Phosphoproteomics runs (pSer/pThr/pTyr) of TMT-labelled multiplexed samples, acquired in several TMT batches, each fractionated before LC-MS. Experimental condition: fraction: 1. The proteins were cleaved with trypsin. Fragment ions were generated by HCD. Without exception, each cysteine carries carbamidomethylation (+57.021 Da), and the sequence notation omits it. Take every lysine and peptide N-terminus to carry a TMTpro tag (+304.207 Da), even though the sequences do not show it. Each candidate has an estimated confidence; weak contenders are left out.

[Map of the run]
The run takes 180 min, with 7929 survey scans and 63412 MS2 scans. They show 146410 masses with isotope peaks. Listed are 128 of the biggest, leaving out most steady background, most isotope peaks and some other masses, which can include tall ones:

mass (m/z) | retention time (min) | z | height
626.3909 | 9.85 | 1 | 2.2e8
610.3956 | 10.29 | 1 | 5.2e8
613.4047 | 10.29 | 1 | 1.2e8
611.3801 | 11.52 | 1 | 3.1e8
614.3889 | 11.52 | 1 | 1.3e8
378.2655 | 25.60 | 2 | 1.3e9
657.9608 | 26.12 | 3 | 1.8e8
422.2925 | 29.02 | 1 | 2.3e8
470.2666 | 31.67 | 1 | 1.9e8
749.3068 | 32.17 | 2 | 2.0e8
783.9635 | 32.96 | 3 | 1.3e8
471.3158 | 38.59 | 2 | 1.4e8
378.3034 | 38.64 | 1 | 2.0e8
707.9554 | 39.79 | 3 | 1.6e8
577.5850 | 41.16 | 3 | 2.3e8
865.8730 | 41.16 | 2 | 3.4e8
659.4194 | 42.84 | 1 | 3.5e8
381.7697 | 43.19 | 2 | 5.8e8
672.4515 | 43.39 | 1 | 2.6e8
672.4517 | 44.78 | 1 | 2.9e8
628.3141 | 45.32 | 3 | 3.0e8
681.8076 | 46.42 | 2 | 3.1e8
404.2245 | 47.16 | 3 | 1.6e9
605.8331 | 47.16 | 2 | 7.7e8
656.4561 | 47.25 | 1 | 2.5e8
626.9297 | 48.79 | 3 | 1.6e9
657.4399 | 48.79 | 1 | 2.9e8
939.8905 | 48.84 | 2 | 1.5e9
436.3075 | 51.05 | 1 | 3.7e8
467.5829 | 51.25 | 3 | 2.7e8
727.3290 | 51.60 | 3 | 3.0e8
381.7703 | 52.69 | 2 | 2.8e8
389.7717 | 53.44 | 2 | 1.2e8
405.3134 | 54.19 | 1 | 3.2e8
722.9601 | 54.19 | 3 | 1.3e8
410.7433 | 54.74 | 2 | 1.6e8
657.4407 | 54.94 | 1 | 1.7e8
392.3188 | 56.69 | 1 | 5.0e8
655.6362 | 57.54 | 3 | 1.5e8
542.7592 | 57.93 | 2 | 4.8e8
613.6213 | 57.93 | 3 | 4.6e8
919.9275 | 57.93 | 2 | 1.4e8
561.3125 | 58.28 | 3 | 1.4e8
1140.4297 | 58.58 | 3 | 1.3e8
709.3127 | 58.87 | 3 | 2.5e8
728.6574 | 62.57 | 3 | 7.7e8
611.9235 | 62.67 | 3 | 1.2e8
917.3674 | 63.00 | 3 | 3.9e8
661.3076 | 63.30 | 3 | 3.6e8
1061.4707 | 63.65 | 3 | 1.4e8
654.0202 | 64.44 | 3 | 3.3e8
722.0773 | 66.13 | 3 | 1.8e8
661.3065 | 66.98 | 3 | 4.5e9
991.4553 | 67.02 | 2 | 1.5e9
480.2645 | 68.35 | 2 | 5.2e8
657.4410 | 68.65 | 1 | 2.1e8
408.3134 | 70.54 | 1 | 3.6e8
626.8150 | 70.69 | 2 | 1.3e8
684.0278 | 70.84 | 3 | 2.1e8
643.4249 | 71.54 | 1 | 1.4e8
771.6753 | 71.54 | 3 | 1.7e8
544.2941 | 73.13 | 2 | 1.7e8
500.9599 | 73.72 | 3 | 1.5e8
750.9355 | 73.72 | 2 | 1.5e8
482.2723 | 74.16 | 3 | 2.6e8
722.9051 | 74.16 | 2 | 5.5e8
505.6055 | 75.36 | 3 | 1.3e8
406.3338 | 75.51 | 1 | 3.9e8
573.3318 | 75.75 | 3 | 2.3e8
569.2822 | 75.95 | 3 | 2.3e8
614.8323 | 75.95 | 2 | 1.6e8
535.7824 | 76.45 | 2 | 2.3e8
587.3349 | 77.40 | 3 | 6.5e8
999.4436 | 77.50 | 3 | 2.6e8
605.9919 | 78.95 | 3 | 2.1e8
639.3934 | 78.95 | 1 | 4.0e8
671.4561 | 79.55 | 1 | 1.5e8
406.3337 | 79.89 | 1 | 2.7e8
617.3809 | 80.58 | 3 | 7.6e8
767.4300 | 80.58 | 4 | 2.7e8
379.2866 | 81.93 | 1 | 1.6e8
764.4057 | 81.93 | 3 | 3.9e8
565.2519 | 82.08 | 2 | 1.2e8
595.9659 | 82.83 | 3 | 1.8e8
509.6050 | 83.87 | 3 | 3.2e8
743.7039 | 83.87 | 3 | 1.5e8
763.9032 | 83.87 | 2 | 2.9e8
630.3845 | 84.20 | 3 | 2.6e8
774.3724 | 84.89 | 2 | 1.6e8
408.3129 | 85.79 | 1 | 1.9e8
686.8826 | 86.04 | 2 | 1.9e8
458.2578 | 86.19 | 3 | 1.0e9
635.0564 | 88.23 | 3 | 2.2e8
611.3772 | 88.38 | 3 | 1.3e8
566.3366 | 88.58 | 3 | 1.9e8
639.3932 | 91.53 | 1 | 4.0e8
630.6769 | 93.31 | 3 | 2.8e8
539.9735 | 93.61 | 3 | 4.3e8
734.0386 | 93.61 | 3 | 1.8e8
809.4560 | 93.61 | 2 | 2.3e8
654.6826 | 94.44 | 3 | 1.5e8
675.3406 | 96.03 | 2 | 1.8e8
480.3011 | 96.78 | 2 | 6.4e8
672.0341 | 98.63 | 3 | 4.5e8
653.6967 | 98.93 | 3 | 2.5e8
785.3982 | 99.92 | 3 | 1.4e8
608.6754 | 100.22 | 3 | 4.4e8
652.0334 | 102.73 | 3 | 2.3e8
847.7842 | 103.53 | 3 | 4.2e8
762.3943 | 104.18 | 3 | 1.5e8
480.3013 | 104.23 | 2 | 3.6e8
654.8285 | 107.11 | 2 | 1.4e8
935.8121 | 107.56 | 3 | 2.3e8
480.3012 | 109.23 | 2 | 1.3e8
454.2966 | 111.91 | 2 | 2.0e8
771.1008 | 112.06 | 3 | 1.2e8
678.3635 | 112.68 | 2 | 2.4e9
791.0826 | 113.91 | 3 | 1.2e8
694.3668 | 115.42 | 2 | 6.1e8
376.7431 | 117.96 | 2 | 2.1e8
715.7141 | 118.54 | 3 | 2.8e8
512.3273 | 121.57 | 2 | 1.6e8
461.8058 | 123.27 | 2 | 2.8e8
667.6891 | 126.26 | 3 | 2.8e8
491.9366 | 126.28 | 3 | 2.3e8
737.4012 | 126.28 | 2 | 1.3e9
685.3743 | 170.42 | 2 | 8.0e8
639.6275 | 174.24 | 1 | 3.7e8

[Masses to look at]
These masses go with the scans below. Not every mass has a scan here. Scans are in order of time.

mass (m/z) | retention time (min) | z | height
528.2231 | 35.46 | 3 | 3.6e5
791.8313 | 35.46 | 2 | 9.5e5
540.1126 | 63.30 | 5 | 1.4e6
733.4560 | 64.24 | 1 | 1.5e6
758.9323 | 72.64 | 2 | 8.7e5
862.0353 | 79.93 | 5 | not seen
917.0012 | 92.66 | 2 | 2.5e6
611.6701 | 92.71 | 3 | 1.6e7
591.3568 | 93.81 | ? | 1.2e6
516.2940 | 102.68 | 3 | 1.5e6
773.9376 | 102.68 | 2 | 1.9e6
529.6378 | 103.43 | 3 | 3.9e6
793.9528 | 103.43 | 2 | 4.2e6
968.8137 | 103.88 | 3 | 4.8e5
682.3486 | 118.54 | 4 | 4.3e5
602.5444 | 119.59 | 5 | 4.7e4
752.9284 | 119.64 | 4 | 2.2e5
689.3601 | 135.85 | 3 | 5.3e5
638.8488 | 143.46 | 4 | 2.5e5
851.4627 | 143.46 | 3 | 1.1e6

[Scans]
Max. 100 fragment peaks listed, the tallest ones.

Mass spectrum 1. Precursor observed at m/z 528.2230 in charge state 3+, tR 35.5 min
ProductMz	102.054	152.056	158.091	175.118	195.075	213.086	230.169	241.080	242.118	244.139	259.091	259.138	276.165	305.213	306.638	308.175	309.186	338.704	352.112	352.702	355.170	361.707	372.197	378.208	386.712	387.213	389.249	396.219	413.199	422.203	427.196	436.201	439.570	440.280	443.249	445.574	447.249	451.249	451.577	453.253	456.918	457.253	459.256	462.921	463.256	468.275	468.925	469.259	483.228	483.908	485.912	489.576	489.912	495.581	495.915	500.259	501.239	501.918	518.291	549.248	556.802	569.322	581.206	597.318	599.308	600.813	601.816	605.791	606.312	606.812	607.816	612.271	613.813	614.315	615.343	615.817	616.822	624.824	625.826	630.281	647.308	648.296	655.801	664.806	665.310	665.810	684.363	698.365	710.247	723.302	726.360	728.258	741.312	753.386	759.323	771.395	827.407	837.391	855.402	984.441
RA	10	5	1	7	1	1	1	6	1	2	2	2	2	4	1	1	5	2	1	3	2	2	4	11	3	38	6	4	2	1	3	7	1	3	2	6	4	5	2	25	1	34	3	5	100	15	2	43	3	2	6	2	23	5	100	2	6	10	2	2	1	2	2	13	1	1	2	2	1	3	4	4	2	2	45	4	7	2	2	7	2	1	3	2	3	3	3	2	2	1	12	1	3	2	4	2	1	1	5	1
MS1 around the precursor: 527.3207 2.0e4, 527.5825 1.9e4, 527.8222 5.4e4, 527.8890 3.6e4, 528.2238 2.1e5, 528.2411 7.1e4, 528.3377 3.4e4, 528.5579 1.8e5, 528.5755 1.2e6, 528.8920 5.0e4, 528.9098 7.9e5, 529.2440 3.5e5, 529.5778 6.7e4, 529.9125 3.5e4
Top candidate: YEEEEEQS[Phospho]R (prob. 0.90)
Fragment matches: 102.05 is immonium E | 158.09 is y1-17 | 175.12 is y1 | 244.14 is y2-98 | 305.21 is intact tag | 372.20 is y3-98 | 440.28 is a1 | 468.28 is b1 | 501.24 is y4-98 | 569.32 is a2 | 581.21 is y4-18 | 597.32 is b2 | 630.28 is y5-98 | 698.37 is a3 | 710.25 is y5-18 | 726.36 is b3 | 728.26 is y5 | 759.32 is y6-98 | 827.41 is a4 | 837.39 is b4-18 | 855.40 is b4 | 984.44 is b5

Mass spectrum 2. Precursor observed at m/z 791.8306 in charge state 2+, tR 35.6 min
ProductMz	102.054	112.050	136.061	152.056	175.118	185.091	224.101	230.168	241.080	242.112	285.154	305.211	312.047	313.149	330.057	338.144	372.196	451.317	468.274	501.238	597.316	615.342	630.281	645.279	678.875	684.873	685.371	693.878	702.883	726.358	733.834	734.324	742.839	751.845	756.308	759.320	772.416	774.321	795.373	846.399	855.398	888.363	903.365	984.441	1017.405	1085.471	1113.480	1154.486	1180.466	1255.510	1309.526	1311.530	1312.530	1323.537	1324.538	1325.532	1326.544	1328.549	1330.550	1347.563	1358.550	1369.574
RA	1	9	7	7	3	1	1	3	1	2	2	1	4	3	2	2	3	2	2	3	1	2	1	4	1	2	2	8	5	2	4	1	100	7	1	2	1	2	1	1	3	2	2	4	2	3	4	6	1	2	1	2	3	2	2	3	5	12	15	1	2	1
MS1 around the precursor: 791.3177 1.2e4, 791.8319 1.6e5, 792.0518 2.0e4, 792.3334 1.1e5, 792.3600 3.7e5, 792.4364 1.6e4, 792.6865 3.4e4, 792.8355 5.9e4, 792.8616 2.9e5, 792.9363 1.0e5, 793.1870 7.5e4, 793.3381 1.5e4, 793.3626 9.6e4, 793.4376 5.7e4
Same neutral mass as scan 1, in a different charge state and at about the same time. Recurring here: scan 1's b1, b2, b3, b4, b5 and y1.
Top candidate: YEEEEEQS[Phospho]R (prob. 0.95)
Fragment matches: 102.05 is immonium E | 175.12 is y1 | 305.21 is intact tag | 372.20 is y3-98 | 468.27 is b1 | 501.24 is y4-98 | 597.32 is b2 | 630.28 is y5-98 | 726.36 is b3 | 742.84 is prec-98^2 | 759.32 is y6-98 | 855.40 is b4 | 888.36 is y7-98 | 984.44 is b5 | 1017.41 is y8-98 | 1113.48 is b6

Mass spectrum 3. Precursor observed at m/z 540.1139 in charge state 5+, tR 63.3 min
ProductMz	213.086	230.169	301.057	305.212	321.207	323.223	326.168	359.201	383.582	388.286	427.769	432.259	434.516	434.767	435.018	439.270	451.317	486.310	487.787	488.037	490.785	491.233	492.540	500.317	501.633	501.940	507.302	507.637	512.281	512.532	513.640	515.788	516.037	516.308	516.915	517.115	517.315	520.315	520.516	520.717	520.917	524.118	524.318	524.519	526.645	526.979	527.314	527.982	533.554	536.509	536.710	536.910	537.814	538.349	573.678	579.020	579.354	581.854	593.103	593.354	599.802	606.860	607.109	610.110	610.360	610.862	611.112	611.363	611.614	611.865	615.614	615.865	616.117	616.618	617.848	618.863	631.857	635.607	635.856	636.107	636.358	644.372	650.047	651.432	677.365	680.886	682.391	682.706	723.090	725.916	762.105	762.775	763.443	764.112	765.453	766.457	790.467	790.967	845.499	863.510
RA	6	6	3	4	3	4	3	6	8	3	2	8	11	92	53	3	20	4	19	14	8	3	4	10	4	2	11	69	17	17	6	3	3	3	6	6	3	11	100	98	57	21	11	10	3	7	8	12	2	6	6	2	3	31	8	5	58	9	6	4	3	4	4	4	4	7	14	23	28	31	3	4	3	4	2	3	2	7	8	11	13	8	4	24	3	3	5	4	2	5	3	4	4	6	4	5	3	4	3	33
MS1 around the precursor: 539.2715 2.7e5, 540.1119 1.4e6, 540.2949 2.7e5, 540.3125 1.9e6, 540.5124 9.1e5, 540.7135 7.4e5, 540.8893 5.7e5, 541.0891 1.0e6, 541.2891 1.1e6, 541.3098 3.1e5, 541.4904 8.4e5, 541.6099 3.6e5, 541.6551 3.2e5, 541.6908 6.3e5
Top candidate: KGPTRPPRPGT[Phospho]PDLSK (prob. 0.70)
Fragment matches: 305.21 is intact tag | 326.17 is internal-PDL | 383.58 is b5^3 | 432.26 is y5^2 | 451.32 is y1 | 500.32 is b8^3 | 520.52 is prec-98^5 | 520.72 is prec-98^5 iso1 | 520.92 is prec-98^5 iso2 | 536.51 is prec-18^5 | 536.71 is prec-17^5 | 536.91 is prec-17^5 iso1 | 538.35 is y2 | 599.80 is y8^2 | 651.43 is y3 | 682.71 is b13^3 | 725.92 is y11-98^2 | 766.46 is y4 | 845.50 is y5-18 | 863.51 is y5

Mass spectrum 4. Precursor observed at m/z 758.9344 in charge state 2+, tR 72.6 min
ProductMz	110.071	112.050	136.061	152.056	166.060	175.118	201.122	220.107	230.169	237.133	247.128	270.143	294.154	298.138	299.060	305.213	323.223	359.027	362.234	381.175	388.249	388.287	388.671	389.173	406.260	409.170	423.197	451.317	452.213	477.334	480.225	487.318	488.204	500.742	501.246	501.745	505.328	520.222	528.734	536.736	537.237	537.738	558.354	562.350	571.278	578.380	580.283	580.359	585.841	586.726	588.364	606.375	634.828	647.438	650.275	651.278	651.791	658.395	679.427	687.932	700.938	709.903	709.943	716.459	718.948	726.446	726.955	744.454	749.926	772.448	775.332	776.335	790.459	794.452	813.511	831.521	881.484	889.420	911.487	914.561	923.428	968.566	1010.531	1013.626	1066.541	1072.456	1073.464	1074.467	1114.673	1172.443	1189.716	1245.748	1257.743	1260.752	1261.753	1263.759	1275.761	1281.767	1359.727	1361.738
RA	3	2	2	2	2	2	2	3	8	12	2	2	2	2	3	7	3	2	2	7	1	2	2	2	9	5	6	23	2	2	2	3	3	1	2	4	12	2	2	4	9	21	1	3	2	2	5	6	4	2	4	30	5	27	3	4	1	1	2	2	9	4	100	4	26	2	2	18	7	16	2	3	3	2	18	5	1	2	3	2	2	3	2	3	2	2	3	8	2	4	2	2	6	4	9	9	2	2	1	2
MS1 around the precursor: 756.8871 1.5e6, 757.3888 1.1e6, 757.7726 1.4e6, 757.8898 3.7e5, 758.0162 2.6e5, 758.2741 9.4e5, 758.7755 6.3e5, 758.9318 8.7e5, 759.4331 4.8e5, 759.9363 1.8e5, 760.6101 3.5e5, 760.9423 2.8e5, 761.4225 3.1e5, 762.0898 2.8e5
Top candidate: TVTPS[Phospho]PVK (prob. 0.99)
Fragment matches: 201.12 is internal-VT | 305.21 is intact tag | 406.26 is b1 | 451.32 is y1 | 477.33 is a2 | 487.32 is b2-18 | 505.33 is b2 | 578.38 is a3 | 588.36 is b3-18 | 606.38 is b3 | 647.44 is y3 | 709.94 is prec-98^2 | 716.46 is y4-98 | 749.93 is prec-18^2 | 772.45 is b5-98 | 813.51 is y5-98 | 911.49 is y5 | 914.56 is y6-98 | 968.57 is b7-98 | 1013.63 is y7-98 | 1066.54 is b7

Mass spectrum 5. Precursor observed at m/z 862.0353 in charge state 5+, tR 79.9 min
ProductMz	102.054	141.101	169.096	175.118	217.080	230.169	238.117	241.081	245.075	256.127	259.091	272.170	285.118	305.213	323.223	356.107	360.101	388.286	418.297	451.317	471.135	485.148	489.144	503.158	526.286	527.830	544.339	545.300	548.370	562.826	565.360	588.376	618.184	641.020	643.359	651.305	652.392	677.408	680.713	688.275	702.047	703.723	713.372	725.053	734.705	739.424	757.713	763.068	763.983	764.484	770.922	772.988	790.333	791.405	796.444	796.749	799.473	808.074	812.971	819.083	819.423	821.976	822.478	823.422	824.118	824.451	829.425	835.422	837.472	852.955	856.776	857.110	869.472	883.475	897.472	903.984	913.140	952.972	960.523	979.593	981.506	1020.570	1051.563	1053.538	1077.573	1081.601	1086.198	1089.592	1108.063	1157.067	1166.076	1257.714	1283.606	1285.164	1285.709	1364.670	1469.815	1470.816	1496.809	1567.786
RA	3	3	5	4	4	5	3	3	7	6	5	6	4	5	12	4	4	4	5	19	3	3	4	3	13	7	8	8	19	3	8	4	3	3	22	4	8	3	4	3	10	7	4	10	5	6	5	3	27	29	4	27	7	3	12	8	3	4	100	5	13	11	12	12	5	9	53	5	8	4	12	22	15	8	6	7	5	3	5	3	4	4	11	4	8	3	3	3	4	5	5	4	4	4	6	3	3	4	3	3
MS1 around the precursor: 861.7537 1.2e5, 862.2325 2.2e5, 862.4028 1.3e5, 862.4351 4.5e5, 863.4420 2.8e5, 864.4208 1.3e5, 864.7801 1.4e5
Top candidate: RASAGPSASPVPSAPSS[Phospho]PRPAAALPASESTDPASGSSNK (prob. 0.75); RASAGPSASPVPSAPS[Phospho]SPRPAAALPASESTDPASGSSNK (prob. 0.10)
The peaks do not settle the modification site.
Fragment matches (top candidate): 102.05 is immonium E | 305.21 is intact tag | 451.32 is y1 | 526.29 is y8^2 | 545.30 is b9^2 | 565.36 is y2 | 643.36 is b11^2 | 652.39 is y3 | 739.42 is y4 | 770.92 is b14^2 | 796.44 is y5 | 819.08 is b23^3 | 819.42 is b23^3 iso1 | 856.78 is b24^3 | 857.11 is b24^3 iso1 | 883.48 is y6 | 897.47 is b17-98^2 | 952.97 is y17-18^2 | 1051.56 is y8 | 1089.59 is b9 | 1257.71 is a11 | 1285.71 is b11

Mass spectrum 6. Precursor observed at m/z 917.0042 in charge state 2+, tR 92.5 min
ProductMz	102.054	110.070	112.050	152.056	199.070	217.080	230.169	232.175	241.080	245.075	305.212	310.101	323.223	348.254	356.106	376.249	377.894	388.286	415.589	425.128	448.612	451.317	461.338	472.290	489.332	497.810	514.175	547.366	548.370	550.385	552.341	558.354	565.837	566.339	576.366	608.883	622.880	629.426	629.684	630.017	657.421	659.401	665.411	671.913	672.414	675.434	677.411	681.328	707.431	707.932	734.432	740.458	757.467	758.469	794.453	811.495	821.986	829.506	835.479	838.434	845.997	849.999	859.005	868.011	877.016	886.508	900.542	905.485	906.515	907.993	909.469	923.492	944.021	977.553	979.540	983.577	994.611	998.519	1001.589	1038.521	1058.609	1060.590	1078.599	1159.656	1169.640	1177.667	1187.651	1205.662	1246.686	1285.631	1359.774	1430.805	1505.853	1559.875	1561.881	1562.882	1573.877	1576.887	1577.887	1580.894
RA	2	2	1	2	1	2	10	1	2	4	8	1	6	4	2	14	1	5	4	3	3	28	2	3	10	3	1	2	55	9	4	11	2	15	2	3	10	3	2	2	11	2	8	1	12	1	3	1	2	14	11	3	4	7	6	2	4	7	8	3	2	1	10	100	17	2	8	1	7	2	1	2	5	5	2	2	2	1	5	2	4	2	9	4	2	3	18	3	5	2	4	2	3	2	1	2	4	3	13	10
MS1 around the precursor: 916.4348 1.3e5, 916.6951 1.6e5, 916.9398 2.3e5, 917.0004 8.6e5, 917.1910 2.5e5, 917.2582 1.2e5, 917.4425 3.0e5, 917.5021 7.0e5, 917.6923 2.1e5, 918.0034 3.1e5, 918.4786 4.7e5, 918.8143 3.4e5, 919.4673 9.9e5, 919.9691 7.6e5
Top candidate: ALS[Phospho]VTAATGEPK (prob. 0.90)
Fragment matches: 102.05 is immonium E | 305.21 is intact tag | 348.25 is a1 | 376.25 is b1 | 451.32 is y1 | 461.34 is a2 | 489.33 is b2 | 548.37 is y2 | 558.35 is b3-98 | 657.42 is b4-98 | 659.40 is y3-18 | 677.41 is y3 | 734.43 is y4 | 758.47 is b5-98 | 829.51 is b6-98 | 835.48 is y5 | 838.43 is b5-18 | 868.01 is prec-98^2 | 900.54 is b7-98 | 906.52 is y6 | 907.99 is prec-18^2 | 909.47 is b6-18 | 977.55 is y7 | 998.52 is b7 | 1001.59 is b8-98 | 1058.61 is b9-98 | 1060.59 is y8-18 | 1078.60 is y8 | 1159.66 is y9-18 | 1177.67 is y9 | 1187.65 is b10-98 | 1246.69 is y10-98 | 1285.63 is b10 | 1359.77 is y11-98

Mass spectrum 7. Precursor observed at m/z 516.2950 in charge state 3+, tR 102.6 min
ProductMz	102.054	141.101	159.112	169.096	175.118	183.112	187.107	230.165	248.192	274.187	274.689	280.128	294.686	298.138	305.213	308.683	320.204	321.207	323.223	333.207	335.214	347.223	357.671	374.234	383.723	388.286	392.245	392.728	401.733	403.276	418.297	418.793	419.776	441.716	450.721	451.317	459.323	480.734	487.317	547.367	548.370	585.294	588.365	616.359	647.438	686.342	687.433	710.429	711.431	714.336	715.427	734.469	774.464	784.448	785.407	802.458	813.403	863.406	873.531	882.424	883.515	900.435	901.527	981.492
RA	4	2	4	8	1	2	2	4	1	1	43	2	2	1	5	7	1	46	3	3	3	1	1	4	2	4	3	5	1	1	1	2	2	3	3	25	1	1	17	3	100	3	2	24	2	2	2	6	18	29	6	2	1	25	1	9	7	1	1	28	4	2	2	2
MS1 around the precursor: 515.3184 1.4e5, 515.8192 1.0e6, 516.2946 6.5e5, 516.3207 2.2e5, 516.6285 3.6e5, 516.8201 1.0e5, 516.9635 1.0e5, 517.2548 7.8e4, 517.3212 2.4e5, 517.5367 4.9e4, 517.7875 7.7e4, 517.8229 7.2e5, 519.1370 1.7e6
Top candidate: S[Phospho]LEVSVPK (prob. 0.99)
Fragment matches: 102.05 is immonium E | 159.11 is internal-VS-28 | 169.10 is internal-VS-18 | 187.11 is internal-VS | 274.69 is y2^2 | 305.21 is intact tag | 451.32 is y1 | 487.32 is b2-98 | 548.37 is y2 | 585.29 is b2 | 616.36 is b3-98 | 647.44 is y3 | 686.34 is a3 | 714.34 is b3 | 715.43 is b4-98 | 734.47 is y4 | 785.41 is a4 | 802.46 is b5-98 | 813.40 is b4 | 882.42 is b5-18 | 900.44 is b5 | 901.53 is b6-98 | 981.49 is b6-18

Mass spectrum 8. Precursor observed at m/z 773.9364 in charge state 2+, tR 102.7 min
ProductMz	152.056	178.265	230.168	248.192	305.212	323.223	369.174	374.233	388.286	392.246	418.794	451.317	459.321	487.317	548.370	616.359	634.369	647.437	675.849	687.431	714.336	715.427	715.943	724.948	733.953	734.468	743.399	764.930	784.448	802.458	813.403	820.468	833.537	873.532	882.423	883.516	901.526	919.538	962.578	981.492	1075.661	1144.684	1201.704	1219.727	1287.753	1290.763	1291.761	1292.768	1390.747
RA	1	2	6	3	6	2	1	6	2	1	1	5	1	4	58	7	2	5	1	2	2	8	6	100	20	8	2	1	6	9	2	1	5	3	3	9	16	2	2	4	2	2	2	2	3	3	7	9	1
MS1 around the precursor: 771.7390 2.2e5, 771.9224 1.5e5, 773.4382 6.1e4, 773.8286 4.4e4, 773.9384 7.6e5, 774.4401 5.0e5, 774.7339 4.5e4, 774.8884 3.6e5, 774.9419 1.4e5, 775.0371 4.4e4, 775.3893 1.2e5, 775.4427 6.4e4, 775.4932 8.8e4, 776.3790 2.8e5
Same neutral mass as scan 7, at another charge and at about the same time. The peaks in common include that scan's b3, b4, y1, y2, y3 and y4.
Top candidate: S[Phospho]LEVSVPK (prob. 0.99)
Fragment matches: 305.21 is intact tag | 451.32 is y1 | 487.32 is b2-98 | 548.37 is y2 | 616.36 is b3-98 | 647.44 is y3 | 714.34 is b3 | 715.43 is b4-98 | 724.95 is prec-98^2 | 734.47 is y4 | 764.93 is prec-18^2 | 802.46 is b5-98 | 813.40 is b4 | 833.54 is y5 | 882.42 is b5-18 | 901.53 is b6-98 | 962.58 is y6 | 981.49 is b6-18 | 1075.66 is y7

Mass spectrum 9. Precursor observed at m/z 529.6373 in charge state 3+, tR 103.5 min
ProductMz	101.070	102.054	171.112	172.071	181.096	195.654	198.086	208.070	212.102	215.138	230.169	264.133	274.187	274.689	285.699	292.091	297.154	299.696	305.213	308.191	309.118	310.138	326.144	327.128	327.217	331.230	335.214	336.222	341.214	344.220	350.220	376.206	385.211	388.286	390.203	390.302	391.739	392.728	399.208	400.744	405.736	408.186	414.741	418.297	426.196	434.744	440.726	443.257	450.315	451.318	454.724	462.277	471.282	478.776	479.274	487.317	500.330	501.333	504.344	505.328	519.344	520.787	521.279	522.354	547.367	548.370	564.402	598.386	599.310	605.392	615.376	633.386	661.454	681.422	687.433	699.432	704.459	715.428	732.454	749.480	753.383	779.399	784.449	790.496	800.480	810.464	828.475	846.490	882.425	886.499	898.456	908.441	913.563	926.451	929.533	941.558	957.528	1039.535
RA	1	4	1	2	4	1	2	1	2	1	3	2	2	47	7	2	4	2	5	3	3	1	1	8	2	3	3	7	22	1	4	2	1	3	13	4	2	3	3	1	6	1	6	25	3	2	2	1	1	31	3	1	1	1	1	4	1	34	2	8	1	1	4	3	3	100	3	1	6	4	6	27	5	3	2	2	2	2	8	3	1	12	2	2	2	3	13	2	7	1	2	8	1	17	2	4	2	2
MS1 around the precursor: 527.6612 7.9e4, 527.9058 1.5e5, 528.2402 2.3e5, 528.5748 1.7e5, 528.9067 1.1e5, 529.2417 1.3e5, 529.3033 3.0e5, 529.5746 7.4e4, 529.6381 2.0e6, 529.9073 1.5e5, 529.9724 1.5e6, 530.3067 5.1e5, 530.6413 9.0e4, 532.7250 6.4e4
Top candidate: IT[Phospho]PTELPK (prob. 0.99)
Fragment matches: 102.05 is immonium E | 274.69 is y2^2 | 305.21 is intact tag | 331.23 is y3^2 | 390.30 is a1 | 418.30 is b1 | 451.32 is y1 | 501.33 is b2-98 | 548.37 is y2 | 598.39 is b3-98 | 599.31 is b2 | 661.45 is y3 | 699.43 is b4-98 | 779.40 is b4-18 | 790.50 is y4 | 828.48 is b5-98 | 898.46 is a5 | 908.44 is b5-18 | 926.45 is b5 | 941.56 is b6-98 | 1039.54 is b6

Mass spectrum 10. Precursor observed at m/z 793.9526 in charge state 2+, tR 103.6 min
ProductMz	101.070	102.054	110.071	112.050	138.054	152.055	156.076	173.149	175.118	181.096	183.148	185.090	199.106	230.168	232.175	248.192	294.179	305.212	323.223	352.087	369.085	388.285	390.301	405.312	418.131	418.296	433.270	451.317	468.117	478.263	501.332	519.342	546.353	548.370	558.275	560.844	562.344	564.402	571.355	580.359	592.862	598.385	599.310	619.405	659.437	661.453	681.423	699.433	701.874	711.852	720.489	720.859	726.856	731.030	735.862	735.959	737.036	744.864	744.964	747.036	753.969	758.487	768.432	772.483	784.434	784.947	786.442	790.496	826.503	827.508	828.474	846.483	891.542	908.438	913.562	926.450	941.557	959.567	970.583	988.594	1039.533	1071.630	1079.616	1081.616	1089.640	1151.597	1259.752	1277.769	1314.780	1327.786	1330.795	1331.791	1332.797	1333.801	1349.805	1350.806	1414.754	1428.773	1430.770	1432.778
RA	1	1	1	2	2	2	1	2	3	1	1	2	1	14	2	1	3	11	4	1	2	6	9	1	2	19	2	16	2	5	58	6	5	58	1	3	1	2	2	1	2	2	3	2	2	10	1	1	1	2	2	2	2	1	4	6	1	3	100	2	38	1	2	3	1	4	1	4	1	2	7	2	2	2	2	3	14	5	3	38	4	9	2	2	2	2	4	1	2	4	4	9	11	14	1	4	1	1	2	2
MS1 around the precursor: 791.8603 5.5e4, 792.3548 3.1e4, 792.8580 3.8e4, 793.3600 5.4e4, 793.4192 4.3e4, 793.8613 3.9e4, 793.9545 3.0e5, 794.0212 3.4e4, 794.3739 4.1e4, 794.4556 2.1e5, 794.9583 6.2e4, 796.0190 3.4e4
Same neutral mass as scan 9, in a different charge state and at about the same time. Recurring here: scan 9's b1, b2, b5, b6, y1, y2, y3 and y4.
Top candidate: IT[Phospho]PTELPK (prob. 0.99)
Fragment matches: 102.05 is immonium E | 181.10 is internal-PT-18 | 199.11 is internal-PT | 305.21 is intact tag | 390.30 is a1 | 418.30 is b1 | 451.32 is y1 | 501.33 is b2-98 | 548.37 is y2 | 598.39 is b3-98 | 599.31 is b2 | 661.45 is y3 | 699.43 is b4-98 | 744.96 is prec-98^2 | 772.48 is y4-18 | 784.95 is prec-18^2 | 790.50 is y4 | 828.47 is b5-98 | 891.54 is y5 | 908.44 is b5-18 | 926.45 is b5 | 941.56 is b6-98 | 970.58 is y6-18 | 988.59 is y6 | 1039.53 is b6 | 1071.63 is y7-98 | 1151.60 is y7-18

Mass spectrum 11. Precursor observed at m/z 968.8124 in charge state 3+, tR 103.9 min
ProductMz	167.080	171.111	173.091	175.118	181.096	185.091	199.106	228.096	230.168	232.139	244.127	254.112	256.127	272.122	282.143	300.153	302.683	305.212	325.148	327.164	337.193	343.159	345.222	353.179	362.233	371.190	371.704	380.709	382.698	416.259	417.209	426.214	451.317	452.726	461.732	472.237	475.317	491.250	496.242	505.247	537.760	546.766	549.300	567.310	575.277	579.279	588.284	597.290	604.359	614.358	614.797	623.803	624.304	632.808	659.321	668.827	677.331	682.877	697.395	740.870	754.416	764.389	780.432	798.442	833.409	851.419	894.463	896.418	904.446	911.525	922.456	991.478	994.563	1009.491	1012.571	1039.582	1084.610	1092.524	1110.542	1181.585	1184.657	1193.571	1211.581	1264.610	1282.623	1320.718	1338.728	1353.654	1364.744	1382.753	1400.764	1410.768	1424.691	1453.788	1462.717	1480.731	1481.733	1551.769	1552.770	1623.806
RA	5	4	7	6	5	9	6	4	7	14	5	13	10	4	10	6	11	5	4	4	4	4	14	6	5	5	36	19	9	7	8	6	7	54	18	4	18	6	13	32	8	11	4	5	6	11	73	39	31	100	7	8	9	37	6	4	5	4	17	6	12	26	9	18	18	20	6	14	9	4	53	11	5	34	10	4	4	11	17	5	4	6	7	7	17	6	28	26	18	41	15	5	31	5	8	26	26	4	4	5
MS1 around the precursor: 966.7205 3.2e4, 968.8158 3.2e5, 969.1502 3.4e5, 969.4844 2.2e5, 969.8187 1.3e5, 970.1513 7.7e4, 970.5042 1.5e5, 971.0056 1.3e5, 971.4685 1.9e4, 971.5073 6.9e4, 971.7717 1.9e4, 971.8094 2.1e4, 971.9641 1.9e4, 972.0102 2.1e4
Top candidate: GLECSASTTAAAPTTATITT[Phospho]PTALGR (prob. 0.90)
Fragment matches: 171.11 is internal-LG | 173.09 is internal-TA | 175.12 is y1 | 181.10 is internal-PT-18 | 199.11 is internal-PT | 232.14 is y2 | 244.13 is internal-TAA | 282.14 is internal-PTT-18 | 300.15 is internal-PTT | 305.21 is intact tag | 345.22 is y3 | 362.23 is b1 | 371.19 is internal-APTT | 416.26 is y4 | 472.24 is internal-PTTAT | 475.32 is b2 | 604.36 is b3 | 614.36 is y6 | 632.81 is y12-18^2 | 697.40 is y7-98 | 740.87 is y14^2 | 764.39 is b4 | 798.44 is y8-98 | 833.41 is b5-18 | 851.42 is b5 | 894.46 is a6 | 896.42 is y8 | 904.45 is b6-18 | 911.53 is y9-98 | 922.46 is b6 | 991.48 is b7-18 | 1009.49 is b7 | 1012.57 is y10-98 | 1092.52 is b8-18 | 1110.54 is b8 | 1181.59 is y11 | 1184.66 is y12-98 | 1193.57 is b9-18 | 1211.58 is b9 | 1264.61 is b10-18 | 1282.62 is b10 | 1353.65 is b11 | 1382.75 is y14-98 | 1424.69 is b12 | 1453.79 is y15-98 | 1462.72 is y14-18 | 1480.73 is y14 | 1481.73 is y14 iso1 | 1551.77 is y15 | 1552.77 is y15 iso1

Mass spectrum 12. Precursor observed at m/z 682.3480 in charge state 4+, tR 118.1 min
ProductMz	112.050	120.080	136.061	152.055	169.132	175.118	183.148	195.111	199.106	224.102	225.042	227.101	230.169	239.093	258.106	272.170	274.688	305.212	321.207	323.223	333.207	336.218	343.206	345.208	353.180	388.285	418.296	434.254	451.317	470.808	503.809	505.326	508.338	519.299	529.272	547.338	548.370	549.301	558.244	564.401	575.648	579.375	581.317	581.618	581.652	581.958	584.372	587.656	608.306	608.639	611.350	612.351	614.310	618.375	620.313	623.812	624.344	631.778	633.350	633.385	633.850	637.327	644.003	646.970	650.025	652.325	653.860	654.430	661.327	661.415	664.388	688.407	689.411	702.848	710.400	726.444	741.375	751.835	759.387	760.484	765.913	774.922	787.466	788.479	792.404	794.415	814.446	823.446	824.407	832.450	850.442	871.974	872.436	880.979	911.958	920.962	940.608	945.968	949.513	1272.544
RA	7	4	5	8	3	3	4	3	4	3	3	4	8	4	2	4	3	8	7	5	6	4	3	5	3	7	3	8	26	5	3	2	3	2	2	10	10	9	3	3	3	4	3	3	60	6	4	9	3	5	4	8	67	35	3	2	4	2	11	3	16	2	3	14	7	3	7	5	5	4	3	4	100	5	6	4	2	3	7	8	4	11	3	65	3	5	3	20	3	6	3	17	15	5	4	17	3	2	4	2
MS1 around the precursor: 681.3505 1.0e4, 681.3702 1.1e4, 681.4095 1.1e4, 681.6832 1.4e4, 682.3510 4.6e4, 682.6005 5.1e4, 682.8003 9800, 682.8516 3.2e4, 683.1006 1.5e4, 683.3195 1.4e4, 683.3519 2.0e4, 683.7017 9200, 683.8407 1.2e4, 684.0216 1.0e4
Top candidate: ELAAVPPELTGS[Phospho]RQS[Phospho]FQK (prob. 0.65); ELAAVPPELT[Phospho]GSRQS[Phospho]FQK (prob. 0.20); ELAAVPPELT[Phospho]GS[Phospho]RQSFQK (prob. 0.15)
The peaks do not settle the modification site.
Fragment matches (top candidate): 120.08 is immonium F | 305.21 is intact tag | 434.25 is b1 | 451.32 is y1 | 547.34 is b2 | 579.38 is y2 | 618.38 is b3 | 623.81 is y7-98^2 | 646.97 is y13^3 | 652.33 is y8-98^2 | 661.42 is a4 | 689.41 is b4 | 702.85 is y9-98^2 | 726.44 is y3 | 751.84 is y9^2 | 759.39 is y10-98^2 | 760.48 is a5 | 788.48 is b5 | 872.44 is y12-98^2 | 920.96 is y13-98^2

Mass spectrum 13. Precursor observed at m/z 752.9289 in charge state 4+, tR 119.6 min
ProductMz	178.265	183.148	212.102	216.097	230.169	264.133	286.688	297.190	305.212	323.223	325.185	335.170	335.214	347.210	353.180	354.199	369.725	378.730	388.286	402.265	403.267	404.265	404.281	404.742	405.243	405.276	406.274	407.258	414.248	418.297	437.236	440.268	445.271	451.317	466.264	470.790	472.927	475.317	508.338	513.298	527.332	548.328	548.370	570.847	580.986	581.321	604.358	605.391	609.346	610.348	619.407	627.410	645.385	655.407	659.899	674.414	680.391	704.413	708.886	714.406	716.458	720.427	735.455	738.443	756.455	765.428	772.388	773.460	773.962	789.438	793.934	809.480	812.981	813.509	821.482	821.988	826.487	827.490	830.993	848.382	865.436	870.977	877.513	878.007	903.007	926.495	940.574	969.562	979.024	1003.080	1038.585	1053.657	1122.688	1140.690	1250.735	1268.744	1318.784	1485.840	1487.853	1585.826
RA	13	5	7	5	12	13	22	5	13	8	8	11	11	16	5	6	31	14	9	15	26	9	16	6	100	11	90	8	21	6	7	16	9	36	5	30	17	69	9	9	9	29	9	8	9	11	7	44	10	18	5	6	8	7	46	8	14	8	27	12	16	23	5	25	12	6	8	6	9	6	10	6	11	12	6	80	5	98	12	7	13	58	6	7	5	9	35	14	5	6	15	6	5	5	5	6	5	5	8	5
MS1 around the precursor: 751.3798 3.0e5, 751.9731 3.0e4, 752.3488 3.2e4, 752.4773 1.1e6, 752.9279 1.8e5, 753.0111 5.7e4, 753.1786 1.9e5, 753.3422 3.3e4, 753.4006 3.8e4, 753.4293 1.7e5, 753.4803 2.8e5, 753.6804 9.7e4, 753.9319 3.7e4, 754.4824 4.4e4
Top candidate: VAPPSALLSQPGGLPKDS[Phospho]PGK (prob. 0.99)
Fragment matches: 212.10 is internal-PGG | 216.10 is internal-SQ | 305.21 is intact tag | 325.19 is internal-PGGL | 353.18 is internal-APPS | 404.28 is b1 | 451.32 is y1 | 466.26 is internal-PPSAL | 472.93 is y7^3 | 475.32 is b2 | 508.34 is y2 | 580.99 is y11^3 | 581.32 is y11^3 iso1 | 605.39 is y3 | 645.39 is internal-PKD | 659.90 is y7-98^2 | 674.41 is y4-98 | 708.89 is y7^2 | 738.44 is b5-18 | 756.46 is b5 | 765.43 is y8^2 | 772.39 is y4 | 773.46 is y10-98^2 | 773.96 is y10-98^2 iso1 | 789.44 is y5-98 | 793.93 is y9^2 | 809.48 is b6-18 | 821.99 is y11-98^2 | 827.49 is b6 | 870.98 is y11^2 | 926.50 is y12-17^2 | 940.57 is b7 | 1053.66 is b8 | 1140.69 is b9 | 1250.74 is b10-18 | 1268.74 is b10 | 1318.78 is y7-98

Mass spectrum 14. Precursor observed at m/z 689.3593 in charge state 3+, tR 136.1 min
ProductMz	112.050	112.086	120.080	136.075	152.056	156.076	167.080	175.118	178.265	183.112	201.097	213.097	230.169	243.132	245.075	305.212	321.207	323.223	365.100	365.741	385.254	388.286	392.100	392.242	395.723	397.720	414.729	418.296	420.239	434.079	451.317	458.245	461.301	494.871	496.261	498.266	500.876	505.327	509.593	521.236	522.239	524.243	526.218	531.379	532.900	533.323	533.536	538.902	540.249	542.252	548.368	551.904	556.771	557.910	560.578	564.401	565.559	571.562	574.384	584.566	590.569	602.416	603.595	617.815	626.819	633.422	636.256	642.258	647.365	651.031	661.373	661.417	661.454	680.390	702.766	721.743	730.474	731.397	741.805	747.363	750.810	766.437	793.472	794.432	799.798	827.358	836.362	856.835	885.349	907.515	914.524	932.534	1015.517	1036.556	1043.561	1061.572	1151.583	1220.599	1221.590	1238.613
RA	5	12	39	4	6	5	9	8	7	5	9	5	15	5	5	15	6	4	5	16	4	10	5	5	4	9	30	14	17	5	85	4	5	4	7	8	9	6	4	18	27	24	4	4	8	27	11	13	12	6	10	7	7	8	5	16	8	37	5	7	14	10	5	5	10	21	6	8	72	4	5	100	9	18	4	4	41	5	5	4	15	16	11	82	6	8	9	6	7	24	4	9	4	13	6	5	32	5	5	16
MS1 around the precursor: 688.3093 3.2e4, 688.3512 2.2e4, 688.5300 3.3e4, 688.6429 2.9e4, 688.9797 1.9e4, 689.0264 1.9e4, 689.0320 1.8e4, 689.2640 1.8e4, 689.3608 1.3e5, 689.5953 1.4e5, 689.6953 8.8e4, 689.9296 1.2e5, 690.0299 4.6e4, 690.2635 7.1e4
Top candidate: DLNFLEDSPS[Phospho]LK (prob. 0.99)
Fragment matches: 120.08 is immonium F | 243.13 is internal-LE | 245.08 is internal-ED | 305.21 is intact tag | 365.74 is y4-98^2 | 392.24 is a1 | 414.73 is y4^2 | 420.24 is b1 | 451.32 is y1 | 458.25 is y5^2 | 505.33 is a2 | 533.32 is b2 | 564.40 is y2 | 633.42 is y3-98 | 647.37 is b3 | 730.47 is y4-98 | 731.40 is y3 | 766.44 is a4 | 794.43 is b4 | 907.52 is b5 | 932.53 is y6-98 | 1036.56 is b6 | 1061.57 is y7-98 | 1151.58 is b7 | 1220.60 is b8-18 | 1221.59 is b8-17 | 1238.61 is b8

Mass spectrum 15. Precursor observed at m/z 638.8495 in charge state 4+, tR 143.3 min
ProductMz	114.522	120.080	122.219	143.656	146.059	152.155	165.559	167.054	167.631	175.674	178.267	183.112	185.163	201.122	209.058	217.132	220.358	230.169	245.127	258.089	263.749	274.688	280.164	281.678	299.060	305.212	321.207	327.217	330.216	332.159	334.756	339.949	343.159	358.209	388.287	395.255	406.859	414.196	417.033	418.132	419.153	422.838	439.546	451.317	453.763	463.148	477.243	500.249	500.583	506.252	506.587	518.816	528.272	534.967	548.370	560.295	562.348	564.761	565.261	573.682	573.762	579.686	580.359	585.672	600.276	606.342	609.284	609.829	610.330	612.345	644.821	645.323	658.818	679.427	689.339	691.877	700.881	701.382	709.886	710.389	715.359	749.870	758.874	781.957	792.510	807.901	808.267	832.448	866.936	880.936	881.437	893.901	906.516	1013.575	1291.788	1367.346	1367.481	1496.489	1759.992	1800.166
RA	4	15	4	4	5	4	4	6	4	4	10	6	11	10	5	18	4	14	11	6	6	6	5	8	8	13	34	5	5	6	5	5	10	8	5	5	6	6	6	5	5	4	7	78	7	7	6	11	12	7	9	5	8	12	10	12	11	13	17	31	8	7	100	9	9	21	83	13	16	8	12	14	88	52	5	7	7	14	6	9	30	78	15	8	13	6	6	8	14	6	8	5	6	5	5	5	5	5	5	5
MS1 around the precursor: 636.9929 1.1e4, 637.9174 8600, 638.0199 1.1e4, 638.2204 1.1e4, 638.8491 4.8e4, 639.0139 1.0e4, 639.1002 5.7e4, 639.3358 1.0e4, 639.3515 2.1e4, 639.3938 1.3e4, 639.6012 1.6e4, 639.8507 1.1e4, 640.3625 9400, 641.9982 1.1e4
Top candidate: RASSCS[Phospho]LAVISPFLVEK (prob. 0.50); RASS[Phospho]CSLAVISPFLVEK (prob. 0.25); RAS[Phospho]SCSLAVISPFLVEK (prob. 0.10)
The peaks do not settle the modification site.
Fragment matches (top candidate): 120.08 is immonium F | 183.11 is internal-IS-18 | 201.12 is internal-IS | 217.13 is internal-PF-28 | 245.13 is internal-PF | 281.68 is y2-18^2 | 305.21 is intact tag | 332.16 is internal-SPF | 358.21 is internal-PFL | 451.32 is y1 | 518.82 is y6^2 | 560.30 is b8-98^2 | 562.35 is y2-18 | 564.76 is b7-18^2 | 565.26 is b7-18^2 iso1 | 573.76 is b7^2 | 580.36 is y2 | 600.28 is b8-18^2 | 609.28 is b8^2 | 609.83 is b9-98^2 | 610.33 is b9-98^2 iso1 | 658.82 is b9^2 | 679.43 is y3 | 709.89 is b11-98^2 | 710.39 is b11-98^2 iso1 | 715.36 is b10^2 | 749.87 is b11-18^2 | 758.87 is b11^2 | 792.51 is y4 | 880.94 is b13^2 | 881.44 is b13^2 iso1

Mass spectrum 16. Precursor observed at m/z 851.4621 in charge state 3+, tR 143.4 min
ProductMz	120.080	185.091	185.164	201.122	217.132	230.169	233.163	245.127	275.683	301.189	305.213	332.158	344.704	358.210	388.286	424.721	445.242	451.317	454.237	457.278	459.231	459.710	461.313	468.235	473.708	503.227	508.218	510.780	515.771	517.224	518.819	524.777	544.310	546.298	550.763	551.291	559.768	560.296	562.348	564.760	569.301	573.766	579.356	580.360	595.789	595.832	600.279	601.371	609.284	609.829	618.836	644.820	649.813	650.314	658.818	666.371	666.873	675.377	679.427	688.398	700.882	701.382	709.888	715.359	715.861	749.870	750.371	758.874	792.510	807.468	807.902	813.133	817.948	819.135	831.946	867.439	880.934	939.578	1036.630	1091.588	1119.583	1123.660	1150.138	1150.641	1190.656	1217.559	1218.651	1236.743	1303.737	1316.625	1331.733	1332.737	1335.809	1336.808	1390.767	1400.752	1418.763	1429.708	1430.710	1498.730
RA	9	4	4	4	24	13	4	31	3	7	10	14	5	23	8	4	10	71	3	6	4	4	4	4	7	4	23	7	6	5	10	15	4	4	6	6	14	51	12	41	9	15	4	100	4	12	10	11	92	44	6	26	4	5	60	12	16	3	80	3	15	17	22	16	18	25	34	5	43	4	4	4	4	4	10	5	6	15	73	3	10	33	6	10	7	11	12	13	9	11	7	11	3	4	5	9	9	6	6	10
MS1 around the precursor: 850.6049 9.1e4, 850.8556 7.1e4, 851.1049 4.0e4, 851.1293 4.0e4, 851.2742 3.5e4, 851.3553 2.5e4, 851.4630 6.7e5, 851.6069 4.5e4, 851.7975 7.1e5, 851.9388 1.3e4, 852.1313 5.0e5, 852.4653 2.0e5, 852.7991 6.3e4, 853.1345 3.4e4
Top candidate: RAS[Phospho]SCSLAVISPFLVEK (prob. 0.90); RASS[Phospho]CSLAVISPFLVEK (prob. 0.05)
The peaks do not settle the modification site.
Fragment matches (top candidate): 120.08 is immonium F | 185.09 is internal-SP | 201.12 is internal-SL | 217.13 is internal-PF-28 | 245.13 is internal-PF | 301.19 is b3-98^2 | 305.21 is intact tag | 332.16 is internal-SPF | 344.70 is b4-98^2 | 358.21 is internal-PFL | 424.72 is b5-98^2 | 445.24 is internal-ISPF | 451.32 is y1 | 457.28 is internal-PFLV | 461.31 is b1 | 468.24 is b6-98^2 | 473.71 is b5^2 | 508.22 is b6-18^2 | 517.22 is b6^2 | 518.82 is y6^2 | 524.78 is b7-98^2 | 560.30 is b8-98^2 | 562.35 is y2-18 | 564.76 is b7-18^2 | 573.77 is b7^2 | 580.36 is y2 | 600.28 is b8-18^2 | 601.37 is b3-98 | 609.28 is b8^2 | 609.83 is b9-98^2 | 649.81 is b9-18^2 | 650.31 is b9-18^2 iso1 | 658.82 is b9^2 | 666.37 is b10-98^2 | 666.87 is b10-98^2 iso1 | 679.43 is y3 | 688.40 is b4-98 | 709.89 is b11-98^2 | 715.36 is b10^2 | 715.86 is b10^2 iso1 | 749.87 is b11-18^2 | 750.37 is b11-18^2 iso1 | 758.87 is b11^2 | 792.51 is y4 | 831.95 is b13-98^2 | 880.93 is b13^2 | 939.58 is y5 | 1036.63 is y6 | 1119.58 is b8-98 | 1123.66 is y7 | 1217.56 is b8 | 1218.65 is b9-98 | 1236.74 is y8 | 1316.63 is b9 | 1331.73 is b10-98 | 1332.74 is b10-98 iso1 | 1335.81 is y9 | 1336.81 is y9 iso1 | 1418.76 is b11-98 | 1429.71 is b10 | 1430.71 is b10 iso1 | 1498.73 is b11-18

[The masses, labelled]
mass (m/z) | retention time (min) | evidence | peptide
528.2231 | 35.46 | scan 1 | YEEEEEQS[Phospho]R
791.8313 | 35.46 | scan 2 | YEEEEEQS[Phospho]R
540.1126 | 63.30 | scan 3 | KGPTRPPRPGT[Phospho]PDLSK (uncertain)
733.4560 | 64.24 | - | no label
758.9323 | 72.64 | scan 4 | TVTPS[Phospho]PVK
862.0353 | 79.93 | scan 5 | RASAGPSASPVPSAPSS[Phospho]PRPAAALPASESTDPASGSSNK (site uncertain)
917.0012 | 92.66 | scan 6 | ALS[Phospho]VTAATGEPK
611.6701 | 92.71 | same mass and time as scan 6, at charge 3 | ALS[Phospho]VTAATGEPK
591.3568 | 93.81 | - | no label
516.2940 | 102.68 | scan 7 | S[Phospho]LEVSVPK
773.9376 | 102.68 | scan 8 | S[Phospho]LEVSVPK
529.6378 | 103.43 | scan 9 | IT[Phospho]PTELPK
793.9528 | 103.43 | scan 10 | IT[Phospho]PTELPK
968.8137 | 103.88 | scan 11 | GLECSASTTAAAPTTATITT[Phospho]PTALGR
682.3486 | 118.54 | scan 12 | ELAAVPPELTGS[Phospho]RQS[Phospho]FQK (site uncertain)
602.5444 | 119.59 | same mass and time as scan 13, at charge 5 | VAPPSALLSQPGGLPKDS[Phospho]PGK
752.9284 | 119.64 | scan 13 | VAPPSALLSQPGGLPKDS[Phospho]PGK
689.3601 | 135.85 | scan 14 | DLNFLEDSPS[Phospho]LK
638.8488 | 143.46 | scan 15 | RASSCS[Phospho]LAVISPFLVEK (site uncertain)
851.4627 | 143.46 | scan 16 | RAS[Phospho]SCSLAVISPFLVEK (site uncertain)